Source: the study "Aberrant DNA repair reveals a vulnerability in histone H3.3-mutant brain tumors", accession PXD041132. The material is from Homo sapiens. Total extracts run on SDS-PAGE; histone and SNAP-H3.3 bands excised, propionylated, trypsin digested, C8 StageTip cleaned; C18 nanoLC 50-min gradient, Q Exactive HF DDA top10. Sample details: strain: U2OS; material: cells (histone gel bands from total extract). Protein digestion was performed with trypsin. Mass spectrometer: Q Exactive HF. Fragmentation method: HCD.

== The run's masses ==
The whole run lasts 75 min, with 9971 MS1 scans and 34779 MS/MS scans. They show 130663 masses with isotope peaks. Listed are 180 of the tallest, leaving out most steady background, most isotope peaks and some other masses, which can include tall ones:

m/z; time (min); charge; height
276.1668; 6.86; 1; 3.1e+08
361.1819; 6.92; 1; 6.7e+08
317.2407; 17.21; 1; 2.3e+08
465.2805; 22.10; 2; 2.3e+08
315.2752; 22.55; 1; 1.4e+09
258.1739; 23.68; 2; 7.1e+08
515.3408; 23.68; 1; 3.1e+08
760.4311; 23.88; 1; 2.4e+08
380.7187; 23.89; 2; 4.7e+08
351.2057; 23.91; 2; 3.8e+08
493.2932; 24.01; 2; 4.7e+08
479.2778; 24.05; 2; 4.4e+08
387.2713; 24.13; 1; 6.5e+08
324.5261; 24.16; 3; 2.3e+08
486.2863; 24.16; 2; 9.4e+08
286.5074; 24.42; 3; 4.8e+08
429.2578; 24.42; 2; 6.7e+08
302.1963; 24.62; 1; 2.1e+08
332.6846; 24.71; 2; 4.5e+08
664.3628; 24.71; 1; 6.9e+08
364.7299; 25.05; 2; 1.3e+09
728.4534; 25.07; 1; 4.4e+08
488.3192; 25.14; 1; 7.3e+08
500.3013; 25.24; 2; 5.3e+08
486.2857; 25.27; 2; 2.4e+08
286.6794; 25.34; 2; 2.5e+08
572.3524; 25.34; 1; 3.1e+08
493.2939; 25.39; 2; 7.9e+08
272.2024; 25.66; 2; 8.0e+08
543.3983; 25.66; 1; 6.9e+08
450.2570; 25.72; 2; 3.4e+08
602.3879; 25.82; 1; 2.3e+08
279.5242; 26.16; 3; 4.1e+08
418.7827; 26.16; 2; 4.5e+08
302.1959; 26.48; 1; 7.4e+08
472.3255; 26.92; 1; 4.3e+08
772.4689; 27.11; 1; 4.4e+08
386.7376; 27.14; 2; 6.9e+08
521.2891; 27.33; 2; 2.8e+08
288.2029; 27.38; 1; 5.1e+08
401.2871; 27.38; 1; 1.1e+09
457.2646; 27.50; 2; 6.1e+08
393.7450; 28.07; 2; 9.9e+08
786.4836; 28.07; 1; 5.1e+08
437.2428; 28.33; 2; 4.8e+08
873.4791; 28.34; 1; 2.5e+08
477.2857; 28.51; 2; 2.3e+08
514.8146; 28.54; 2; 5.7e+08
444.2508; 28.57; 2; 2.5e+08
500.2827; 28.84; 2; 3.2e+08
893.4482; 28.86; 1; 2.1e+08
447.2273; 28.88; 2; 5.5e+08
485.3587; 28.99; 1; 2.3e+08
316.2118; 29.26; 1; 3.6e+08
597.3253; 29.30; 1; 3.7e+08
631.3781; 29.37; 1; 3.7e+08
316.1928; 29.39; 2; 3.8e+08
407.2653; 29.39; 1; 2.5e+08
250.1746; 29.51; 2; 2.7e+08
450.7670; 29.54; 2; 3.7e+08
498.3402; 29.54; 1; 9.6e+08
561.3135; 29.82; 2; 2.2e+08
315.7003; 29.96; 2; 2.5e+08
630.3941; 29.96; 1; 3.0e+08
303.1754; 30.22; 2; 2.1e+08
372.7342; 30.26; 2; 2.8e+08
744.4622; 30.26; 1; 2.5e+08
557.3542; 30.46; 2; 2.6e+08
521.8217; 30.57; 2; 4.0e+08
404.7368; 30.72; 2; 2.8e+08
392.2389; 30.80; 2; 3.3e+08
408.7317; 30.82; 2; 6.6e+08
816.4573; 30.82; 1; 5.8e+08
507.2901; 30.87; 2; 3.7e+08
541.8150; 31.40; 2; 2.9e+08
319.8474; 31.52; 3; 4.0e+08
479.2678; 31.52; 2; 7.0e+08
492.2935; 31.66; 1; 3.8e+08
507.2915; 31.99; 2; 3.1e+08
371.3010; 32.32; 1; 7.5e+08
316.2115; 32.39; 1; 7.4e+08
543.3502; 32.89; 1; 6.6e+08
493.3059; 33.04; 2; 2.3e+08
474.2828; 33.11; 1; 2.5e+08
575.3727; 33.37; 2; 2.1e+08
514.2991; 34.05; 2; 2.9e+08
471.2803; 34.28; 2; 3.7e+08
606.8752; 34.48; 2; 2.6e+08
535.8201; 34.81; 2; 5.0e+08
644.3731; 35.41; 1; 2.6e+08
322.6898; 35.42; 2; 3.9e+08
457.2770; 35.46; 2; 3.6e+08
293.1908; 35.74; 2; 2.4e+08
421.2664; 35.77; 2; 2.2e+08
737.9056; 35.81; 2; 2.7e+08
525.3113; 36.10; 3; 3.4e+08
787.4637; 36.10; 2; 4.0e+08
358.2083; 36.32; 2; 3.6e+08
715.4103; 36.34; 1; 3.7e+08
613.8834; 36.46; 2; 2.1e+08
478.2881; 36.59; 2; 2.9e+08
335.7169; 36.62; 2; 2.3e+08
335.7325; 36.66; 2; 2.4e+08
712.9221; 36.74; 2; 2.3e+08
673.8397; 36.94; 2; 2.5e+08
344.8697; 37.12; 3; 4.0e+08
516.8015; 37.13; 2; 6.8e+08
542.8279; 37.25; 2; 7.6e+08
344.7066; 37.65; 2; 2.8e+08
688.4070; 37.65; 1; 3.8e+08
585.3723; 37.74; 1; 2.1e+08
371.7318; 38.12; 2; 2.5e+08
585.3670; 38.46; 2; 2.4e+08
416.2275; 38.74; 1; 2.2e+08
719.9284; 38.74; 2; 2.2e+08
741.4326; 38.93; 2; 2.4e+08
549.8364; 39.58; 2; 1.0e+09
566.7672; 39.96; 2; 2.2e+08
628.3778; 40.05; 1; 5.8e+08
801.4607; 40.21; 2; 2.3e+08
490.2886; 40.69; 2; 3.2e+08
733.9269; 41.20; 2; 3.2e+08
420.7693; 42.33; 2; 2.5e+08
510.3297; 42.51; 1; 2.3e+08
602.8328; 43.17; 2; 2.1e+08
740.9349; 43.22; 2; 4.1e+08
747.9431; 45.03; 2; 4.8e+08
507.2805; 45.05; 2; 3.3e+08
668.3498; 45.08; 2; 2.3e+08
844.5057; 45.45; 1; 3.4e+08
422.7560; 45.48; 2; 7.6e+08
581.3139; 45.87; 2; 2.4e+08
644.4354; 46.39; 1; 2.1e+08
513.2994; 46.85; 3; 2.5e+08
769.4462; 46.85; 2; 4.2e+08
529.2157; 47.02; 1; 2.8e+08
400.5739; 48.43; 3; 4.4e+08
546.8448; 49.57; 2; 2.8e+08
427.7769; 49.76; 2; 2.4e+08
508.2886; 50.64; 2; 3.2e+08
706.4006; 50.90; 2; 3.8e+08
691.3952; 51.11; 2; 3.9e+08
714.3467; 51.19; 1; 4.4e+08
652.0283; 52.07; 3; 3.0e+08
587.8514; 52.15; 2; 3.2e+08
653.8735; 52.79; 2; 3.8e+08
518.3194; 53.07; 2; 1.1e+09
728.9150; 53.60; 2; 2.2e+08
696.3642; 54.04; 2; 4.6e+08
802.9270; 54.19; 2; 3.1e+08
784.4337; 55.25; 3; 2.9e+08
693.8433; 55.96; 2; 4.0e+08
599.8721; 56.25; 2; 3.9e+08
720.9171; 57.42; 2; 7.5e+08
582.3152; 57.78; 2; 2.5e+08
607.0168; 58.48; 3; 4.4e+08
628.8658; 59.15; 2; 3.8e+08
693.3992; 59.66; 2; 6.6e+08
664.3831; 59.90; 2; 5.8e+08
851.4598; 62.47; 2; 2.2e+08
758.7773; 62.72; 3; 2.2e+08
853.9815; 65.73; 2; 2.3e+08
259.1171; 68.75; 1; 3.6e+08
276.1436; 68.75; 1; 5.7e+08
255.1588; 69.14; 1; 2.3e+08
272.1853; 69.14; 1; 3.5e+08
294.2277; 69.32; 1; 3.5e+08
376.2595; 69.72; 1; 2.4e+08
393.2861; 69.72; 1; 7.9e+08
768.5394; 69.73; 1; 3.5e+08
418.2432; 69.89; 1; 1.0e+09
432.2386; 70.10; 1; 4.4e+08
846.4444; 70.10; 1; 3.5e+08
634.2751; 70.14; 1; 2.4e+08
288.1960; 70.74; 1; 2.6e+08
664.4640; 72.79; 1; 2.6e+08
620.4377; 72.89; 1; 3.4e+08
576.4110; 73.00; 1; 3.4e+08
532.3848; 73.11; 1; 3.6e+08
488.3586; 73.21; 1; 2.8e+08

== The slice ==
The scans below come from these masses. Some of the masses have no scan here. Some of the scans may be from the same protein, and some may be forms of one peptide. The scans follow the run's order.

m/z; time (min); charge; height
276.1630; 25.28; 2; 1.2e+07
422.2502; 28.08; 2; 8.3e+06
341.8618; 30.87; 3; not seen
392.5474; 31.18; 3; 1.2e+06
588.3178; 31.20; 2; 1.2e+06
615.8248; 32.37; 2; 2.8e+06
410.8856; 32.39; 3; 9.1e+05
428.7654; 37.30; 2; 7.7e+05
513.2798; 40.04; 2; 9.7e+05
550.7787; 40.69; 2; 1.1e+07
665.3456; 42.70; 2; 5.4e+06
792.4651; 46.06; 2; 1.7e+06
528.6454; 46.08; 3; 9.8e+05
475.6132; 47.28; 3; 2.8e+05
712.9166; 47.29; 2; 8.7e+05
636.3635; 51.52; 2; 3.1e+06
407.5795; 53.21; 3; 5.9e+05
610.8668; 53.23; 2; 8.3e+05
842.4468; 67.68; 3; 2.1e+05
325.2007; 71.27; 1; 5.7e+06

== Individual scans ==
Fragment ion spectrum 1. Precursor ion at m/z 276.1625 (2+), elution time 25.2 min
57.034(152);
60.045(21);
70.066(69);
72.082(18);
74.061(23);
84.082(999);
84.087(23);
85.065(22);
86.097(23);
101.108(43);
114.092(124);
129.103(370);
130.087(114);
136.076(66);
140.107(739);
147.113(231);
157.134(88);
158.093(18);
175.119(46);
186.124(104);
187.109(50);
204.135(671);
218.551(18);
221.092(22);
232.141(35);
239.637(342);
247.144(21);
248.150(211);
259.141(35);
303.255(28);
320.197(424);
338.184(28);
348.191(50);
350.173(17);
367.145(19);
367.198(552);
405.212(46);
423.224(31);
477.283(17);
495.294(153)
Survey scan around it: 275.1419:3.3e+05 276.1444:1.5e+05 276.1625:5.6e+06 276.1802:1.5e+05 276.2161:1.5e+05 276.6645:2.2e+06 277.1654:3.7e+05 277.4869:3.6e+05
Putative peptide: not identified

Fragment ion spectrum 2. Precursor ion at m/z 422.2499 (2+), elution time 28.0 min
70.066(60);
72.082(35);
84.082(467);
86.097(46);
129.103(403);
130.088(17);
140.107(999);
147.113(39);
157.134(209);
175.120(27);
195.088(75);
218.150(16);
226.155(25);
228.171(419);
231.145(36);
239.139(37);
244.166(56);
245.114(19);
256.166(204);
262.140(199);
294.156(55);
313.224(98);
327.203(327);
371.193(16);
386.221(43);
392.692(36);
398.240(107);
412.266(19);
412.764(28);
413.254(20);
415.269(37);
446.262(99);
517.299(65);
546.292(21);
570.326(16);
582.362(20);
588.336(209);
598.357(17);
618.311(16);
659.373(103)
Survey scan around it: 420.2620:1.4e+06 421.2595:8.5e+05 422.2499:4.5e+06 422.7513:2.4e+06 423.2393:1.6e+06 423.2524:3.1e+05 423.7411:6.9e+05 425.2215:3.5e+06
Putative peptide: K(+56.03)AAAK(+56.03)DK (confidence 0.75); else (+56.03)-KAAAK(+56.03)DK (confidence 0.15)
Localization is not certain.
Peak labels, taking the likeliest candidate: 147.113: y1; 262.140: y2; 446.262: y3; 517.299: y4; 588.336: y5; 659.373: y6; 256.166: b2; 327.203: b3; 398.240: b4; 582.362: b5; 129.103: y1-H2O; 130.088: y1-NH3; 245.114: y2-NH3; 570.326: y5-H2O; 239.139: b2-NH3; 157.134: a1; 228.171: a2; 371.193: int AK(+56.03)D; 84.082: imm K-NH3

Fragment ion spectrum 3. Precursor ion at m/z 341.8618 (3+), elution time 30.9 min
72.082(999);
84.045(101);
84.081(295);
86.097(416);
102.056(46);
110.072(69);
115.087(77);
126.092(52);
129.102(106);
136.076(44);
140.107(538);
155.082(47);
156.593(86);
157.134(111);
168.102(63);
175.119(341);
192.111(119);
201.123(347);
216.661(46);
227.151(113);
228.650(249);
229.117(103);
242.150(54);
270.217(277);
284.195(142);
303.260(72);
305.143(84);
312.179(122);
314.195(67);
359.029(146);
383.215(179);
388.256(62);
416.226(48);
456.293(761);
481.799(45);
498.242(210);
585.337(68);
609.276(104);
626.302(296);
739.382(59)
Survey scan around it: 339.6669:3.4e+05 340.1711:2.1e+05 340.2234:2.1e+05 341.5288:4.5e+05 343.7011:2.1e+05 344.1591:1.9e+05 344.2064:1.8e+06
Putative peptide: VK(+56.03)IQDAHR picked at isotope +1 (confidence 0.90)
Peak labels: 175.119: y1; 312.179: y2; 156.593: y2++; 383.215: y3; 192.111: y3++; 498.242: y4; 626.302: y5; 739.382: y6; 284.195: b2; 609.276: y5-NH3; 305.143: y5-NH3++; 416.226: b7-NH3++; 242.150: int IQ; 72.082: imm V; 84.045: imm Q-NH3; 86.097: imm L/I; 110.072: imm H

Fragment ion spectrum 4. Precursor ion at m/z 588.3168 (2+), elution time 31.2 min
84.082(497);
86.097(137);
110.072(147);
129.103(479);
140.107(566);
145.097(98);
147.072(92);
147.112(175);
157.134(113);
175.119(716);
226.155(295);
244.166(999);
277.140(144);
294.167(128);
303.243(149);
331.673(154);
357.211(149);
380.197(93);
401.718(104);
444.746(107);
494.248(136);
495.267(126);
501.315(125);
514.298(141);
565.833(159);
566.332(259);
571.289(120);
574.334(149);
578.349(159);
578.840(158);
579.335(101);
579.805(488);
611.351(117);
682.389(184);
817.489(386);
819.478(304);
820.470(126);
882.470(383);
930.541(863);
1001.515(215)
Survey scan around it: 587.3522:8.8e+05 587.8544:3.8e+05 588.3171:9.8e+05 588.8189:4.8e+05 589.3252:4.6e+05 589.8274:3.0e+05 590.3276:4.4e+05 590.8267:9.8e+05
Putative peptide: HRAEAPPLER (confidence 0.99)
Peak labels: 175.119: y1; 514.298: y4; 611.351: y5; 682.389: y6; 882.470: y8; 294.167: b2; 494.248: b4; 331.673: b6++; 380.197: b7++; 1001.515: b9; 277.140: b2-NH3; 579.805: p-NH3++; 86.097: imm L/I; 110.072: imm H

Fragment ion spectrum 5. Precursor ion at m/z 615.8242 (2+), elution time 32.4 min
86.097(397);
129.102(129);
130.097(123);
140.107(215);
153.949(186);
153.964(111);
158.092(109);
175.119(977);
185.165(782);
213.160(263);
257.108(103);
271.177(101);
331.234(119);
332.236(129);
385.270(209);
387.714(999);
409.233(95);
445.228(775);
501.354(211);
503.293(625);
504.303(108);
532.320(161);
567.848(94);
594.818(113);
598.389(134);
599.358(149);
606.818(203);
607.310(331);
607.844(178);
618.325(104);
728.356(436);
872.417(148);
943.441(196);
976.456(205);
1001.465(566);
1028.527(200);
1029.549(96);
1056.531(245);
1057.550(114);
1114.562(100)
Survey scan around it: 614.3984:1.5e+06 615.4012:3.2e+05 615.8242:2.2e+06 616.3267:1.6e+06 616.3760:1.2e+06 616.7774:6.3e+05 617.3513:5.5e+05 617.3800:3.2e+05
Putative peptide: VIEDRDSQLR (confidence 0.99)
Peak labels: 175.119: y1; 503.293: y4; 618.325: y5; 387.714: y6++; 445.228: y7++; 213.160: b2; 728.356: b6; 943.441: b8; 1056.531: b9; 158.092: y1-NH3; 271.177: y2-NH3; 872.417: y7-NH3; 1001.465: y8-NH3; 185.165: a2; 606.818: p-H2O++; 607.310: p-NH3++; 86.097: imm L/I

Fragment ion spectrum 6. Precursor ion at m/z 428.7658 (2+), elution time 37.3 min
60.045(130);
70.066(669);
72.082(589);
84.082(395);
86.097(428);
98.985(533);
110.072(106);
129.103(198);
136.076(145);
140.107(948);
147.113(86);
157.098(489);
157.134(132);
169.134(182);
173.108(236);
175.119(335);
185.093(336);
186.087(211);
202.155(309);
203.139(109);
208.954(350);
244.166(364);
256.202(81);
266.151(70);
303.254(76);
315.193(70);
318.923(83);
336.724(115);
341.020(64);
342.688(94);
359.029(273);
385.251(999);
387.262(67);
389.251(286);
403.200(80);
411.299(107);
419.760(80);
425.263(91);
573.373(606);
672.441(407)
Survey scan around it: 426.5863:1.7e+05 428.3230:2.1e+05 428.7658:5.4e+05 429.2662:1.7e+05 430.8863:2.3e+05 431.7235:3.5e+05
Putative peptide: SPVK(+56.03)TIR (confidence 0.90)
Peak labels: 175.119: y1; 389.251: y3; 573.373: y4; 672.441: y5; 336.724: y5++; 385.251: y6++; 185.093: b2; 266.151: b3-H2O; 60.045: a1; 157.098: a2; 419.760: p-H2O++; 70.066: imm P; 72.082: imm V; 86.097: imm L/I

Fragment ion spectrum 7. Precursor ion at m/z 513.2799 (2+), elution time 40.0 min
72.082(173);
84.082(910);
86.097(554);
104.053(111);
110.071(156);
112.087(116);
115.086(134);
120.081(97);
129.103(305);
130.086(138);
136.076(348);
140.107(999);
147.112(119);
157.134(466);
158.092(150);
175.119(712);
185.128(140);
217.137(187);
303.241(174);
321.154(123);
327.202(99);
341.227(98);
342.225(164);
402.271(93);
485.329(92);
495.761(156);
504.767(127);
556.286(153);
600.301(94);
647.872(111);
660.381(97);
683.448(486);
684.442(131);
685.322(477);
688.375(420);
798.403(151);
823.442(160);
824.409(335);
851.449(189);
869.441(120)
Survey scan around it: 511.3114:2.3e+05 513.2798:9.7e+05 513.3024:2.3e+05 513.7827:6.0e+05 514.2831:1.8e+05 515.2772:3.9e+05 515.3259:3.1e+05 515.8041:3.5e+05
Putative peptide: ALREAFYR (confidence 0.99)
Peak labels: 175.119: y1; 556.286: y4; 685.322: y5; 185.128: b2; 341.227: b3; 688.375: b6; 851.449: b7; 158.092: y1-NH3; 321.154: y2-NH3; 824.409: y6-NH3; 157.134: a2; 660.381: a6; 823.442: a7; 504.767: p-NH3++; 86.097: imm L/I; 112.087: imm R-NH3; 120.081: imm F; 136.076: imm Y

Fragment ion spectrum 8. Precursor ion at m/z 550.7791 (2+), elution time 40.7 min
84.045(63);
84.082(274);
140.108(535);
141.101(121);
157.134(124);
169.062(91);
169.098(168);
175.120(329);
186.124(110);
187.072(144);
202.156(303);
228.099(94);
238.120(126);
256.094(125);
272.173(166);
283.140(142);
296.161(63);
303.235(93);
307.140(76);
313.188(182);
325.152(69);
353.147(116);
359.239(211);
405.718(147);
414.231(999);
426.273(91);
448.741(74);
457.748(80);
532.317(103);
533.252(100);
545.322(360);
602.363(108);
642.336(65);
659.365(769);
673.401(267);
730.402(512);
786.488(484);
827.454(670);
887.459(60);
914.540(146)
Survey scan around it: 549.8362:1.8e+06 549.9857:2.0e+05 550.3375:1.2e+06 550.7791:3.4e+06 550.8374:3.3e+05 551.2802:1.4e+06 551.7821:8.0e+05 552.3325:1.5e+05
Putative peptide: EGSPANWK(+56.03)R (confidence 0.90)
Peak labels: 175.120: y1; 359.239: y2; 545.322: y3; 659.365: y4; 730.402: y5; 827.454: y6; 414.231: y6++; 457.748: y7++; 187.072: b2; 642.336: y4-NH3; 405.718: y6-NH3++; 448.741: y7-H2O++; 169.062: b2-H2O; 256.094: b3-H2O; 353.147: b4-H2O; 141.101: int PA-CO; 169.098: int PA; 283.140: int PAN; 84.045: imm E-H2O

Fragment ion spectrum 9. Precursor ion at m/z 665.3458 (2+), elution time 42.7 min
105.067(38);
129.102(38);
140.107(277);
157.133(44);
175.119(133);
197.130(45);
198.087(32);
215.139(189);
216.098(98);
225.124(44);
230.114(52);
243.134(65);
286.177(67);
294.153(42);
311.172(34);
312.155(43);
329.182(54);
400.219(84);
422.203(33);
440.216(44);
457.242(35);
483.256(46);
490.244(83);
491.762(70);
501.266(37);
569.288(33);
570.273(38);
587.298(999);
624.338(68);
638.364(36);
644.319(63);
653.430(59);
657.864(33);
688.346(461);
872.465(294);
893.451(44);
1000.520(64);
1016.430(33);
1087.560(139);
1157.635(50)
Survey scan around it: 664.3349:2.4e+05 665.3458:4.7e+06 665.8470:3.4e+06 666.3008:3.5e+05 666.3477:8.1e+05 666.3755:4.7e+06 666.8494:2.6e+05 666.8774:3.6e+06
Putative peptide: ELSQK(+56.03)TPPSMR (confidence 0.90)
Peak labels: 175.119: y1; 490.244: y4; 587.298: y5; 294.153: y5++; 688.346: y6; 872.465: y7; 1000.520: y8; 1087.560: y9; 243.134: b2; 569.288: y5-H2O; 570.273: y5-NH3; 491.762: y8-H2O++; 225.124: b2-H2O; 312.155: b3-H2O; 440.216: b4-H2O; 624.338: b5-H2O; 215.139: a2; 198.087: int SQ-H2O; 216.098: int SQ; 286.177: int K(+56.03)T; 311.172: int LSQ-H2O; 329.182: int LSQ; 400.219: int SQK(+56.03); 501.266: int SQK(+56.03)T

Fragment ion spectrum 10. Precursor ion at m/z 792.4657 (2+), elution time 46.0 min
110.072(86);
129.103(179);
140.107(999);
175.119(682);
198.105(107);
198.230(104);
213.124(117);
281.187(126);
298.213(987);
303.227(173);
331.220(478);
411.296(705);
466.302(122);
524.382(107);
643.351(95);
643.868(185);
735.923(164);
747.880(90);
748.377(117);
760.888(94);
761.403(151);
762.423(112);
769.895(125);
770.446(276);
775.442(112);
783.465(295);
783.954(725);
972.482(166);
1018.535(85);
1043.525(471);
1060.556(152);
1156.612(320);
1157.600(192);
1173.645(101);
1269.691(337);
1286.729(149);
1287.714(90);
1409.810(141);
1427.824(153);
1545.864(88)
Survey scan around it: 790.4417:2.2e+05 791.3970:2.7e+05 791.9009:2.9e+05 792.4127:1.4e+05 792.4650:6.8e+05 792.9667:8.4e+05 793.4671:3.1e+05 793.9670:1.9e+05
Putative peptide: LK(+56.03)LIANNTTVERR (confidence 0.90)
Peak labels: 175.119: y1; 331.220: y2; 1060.556: y9; 1173.645: y10; 1286.729: y11; 643.868: y11++; 735.923: y12++; 298.213: b2; 411.296: b3; 524.382: b4; 1409.810: b12; 643.351: y5-NH3; 972.482: y8-NH3; 1043.525: y9-NH3; 1156.612: y10-NH3; 1269.691: y11-NH3; 281.187: b2-NH3; 783.465: p-H2O++; 783.954: p-NH3++

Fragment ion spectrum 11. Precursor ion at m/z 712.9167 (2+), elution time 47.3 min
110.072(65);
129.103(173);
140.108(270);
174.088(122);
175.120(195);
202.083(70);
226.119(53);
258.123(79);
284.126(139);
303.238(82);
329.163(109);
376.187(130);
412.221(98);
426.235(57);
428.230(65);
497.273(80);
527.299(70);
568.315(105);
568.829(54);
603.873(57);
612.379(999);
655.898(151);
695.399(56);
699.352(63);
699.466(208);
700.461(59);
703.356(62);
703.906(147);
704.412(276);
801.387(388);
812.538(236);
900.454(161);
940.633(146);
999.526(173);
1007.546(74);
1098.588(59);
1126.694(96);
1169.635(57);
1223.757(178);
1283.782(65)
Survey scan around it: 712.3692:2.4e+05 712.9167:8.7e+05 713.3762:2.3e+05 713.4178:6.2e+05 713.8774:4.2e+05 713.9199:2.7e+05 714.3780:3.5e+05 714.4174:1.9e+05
Putative peptide: NSPGEKINLLK(+56.03)R (confidence 0.85)
Peak labels: 175.120: y1; 812.538: y6; 940.633: y7; 1126.694: y9; 1223.757: y10; 612.379: y10++; 655.898: y11++; 202.083: b2; 174.088: a2; 703.906: p-H2O++; 284.126: int PGE; 412.221: int PGEK

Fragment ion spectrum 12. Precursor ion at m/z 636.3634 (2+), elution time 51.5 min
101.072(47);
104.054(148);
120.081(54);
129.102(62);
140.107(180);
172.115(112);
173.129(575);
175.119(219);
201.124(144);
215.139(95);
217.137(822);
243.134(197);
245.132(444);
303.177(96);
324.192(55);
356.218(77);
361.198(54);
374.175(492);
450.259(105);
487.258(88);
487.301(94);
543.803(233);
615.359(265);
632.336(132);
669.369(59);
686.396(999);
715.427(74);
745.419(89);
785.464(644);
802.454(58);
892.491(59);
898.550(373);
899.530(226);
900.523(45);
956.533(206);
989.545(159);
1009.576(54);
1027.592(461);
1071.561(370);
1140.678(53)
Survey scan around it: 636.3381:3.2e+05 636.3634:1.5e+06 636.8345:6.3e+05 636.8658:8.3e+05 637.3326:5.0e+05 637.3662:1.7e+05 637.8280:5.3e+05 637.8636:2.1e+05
Putative peptide: MLELVAQK(+56.03)QR (confidence 0.90)
Peak labels: 175.119: y1; 303.177: y2; 487.301: y3; 615.359: y4; 686.396: y5; 785.464: y6; 898.550: y7; 1027.592: y8; 1140.678: y9; 245.132: b2; 374.175: b3; 487.258: b4; 669.369: y5-NH3; 1009.576: y8-H2O; 217.137: a2; 215.139: int LE-CO; 243.134: int LE; 356.218: int LEL; 101.072: imm Q; 104.054: imm M

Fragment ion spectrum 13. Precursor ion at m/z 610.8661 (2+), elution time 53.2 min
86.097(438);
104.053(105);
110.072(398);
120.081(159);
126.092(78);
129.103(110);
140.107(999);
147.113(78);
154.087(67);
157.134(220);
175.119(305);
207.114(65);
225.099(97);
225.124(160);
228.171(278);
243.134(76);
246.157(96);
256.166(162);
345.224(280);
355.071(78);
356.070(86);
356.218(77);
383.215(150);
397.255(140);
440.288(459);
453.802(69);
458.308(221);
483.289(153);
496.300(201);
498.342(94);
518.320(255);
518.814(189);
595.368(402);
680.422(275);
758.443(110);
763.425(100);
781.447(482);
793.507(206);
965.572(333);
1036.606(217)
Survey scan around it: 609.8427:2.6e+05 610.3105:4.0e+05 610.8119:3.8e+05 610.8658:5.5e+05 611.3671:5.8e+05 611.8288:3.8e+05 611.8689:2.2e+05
Putative peptide: K(+56.03)AK(+56.03)WHLGIR (confidence 0.85)
Peak labels: 175.119: y1; 345.224: y3; 458.308: y4; 595.368: y5; 781.447: y6; 965.572: y7; 483.289: y7++; 1036.606: y8; 256.166: b2; 440.288: b3; 763.425: b5; 157.134: a1; 228.171: a2; 86.097: imm L/I; 110.072: imm H

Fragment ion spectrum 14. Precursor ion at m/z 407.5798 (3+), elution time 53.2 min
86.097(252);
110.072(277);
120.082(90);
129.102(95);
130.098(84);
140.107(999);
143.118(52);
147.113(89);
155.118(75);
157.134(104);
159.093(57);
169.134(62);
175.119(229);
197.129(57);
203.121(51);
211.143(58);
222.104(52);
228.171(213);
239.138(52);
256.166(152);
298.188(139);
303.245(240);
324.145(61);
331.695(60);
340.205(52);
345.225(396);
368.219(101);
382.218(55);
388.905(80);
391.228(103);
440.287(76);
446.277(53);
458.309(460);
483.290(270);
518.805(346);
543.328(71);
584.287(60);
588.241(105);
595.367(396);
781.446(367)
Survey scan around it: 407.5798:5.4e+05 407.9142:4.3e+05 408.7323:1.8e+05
Same neutral mass as scan 13, in a different charge state and at about the same time. The peaks in common include that scan's b2, b3, y1, y3, y4, y5, y6 and y7++.
Putative peptide: K(+56.03)AK(+56.03)WHLGIR (confidence 0.65); else (+56.03)-KAK(+56.03)WHLGIR (confidence 0.25)
Localization is not certain.
Peak labels, taking the likeliest candidate: 175.119: y1; 345.225: y3; 458.309: y4; 595.367: y5; 298.188: y5++; 781.446: y6; 391.228: y6++; 483.290: y7++; 518.805: y8++; 256.166: b2; 440.287: b3; 382.218: b5++; 239.138: b2-NH3; 157.134: a1; 228.171: a2; 324.145: int WH; 86.097: imm L/I; 110.072: imm H; 159.093: imm W

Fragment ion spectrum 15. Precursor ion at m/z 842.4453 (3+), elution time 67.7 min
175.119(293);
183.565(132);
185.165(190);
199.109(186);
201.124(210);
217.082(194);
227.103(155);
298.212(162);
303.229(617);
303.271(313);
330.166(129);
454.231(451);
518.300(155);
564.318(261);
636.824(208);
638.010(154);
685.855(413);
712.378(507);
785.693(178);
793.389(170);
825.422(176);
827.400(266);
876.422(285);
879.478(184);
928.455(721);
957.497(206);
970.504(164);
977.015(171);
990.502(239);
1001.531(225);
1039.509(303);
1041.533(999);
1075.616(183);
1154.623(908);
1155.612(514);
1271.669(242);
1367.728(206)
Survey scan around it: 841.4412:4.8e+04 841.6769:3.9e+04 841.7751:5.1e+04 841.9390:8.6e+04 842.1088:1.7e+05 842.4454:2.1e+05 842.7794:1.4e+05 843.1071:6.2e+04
Putative peptide: TDLFQRDPK(+56.03)NVLITDFFGSVR picked at isotope +1 (confidence 0.90)
Peak labels: 175.119: y1; 712.378: y6; 827.400: y7; 928.455: y8; 1041.533: y9; 1154.623: y10; 1367.728: y12; 217.082: b2; 330.166: b3; 876.422: b7; 685.855: b11++

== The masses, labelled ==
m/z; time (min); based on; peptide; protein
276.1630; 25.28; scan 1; unlabelled; -
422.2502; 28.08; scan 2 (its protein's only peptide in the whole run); K(+56.03)AAAK(+56.03)DK (site uncertain); HMGN1 (rests on one peptide)
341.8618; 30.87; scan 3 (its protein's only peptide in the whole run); VK(+56.03)IQDAHR picked at isotope +1; WDR1 (rests on one peptide)
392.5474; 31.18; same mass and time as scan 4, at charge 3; HRAEAPPLER; PRKRA
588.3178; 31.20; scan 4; HRAEAPPLER; PRKRA
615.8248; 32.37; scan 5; VIEDRDSQLR; NUP93
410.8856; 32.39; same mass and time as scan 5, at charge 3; VIEDRDSQLR; NUP93
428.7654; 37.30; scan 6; SPVK(+56.03)TIR; CSNK2B
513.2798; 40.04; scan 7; ALREAFYR; SEC61A1 (or a close relative)
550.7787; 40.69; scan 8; EGSPANWK(+56.03)R; ACTL6A
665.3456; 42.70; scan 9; ELSQK(+56.03)TPPSMR; ACTL6A (or a close relative)
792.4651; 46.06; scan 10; LK(+56.03)LIANNTTVERR; ACTL6A
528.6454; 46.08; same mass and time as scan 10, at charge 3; LK(+56.03)LIANNTTVERR; ACTL6A
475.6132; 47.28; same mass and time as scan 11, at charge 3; NSPGEKINLLK(+56.03)R; PRKRA
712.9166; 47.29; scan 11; NSPGEKINLLK(+56.03)R; PRKRA
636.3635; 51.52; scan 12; MLELVAQK(+56.03)QR; UBXN1
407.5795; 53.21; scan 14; K(+56.03)AK(+56.03)WHLGIR (site uncertain); PRKAA1 (or a close relative)
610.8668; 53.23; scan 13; K(+56.03)AK(+56.03)WHLGIR; PRKAA1 (or a close relative)
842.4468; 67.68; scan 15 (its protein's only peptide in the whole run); TDLFQRDPK(+56.03)NVLITDFFGSVR picked at isotope +1; PIGK (rests on one peptide)
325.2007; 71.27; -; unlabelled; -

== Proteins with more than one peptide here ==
- Scans 4 and 11: 2 peptides of Interferon-inducible double-stranded RNA-dependent protein kinase activator A (PRKRA, O75569). These scans cover residues 6-15 and 220-231 of its 313 residues.
- Scans 8, 9 and 10: 3 peptides of Actin-like protein 6A (ACTL6A, O96019). These scans cover residues 231-239 and 367-390 of its 429 residues. 1 of the peptides could also come from a close relative.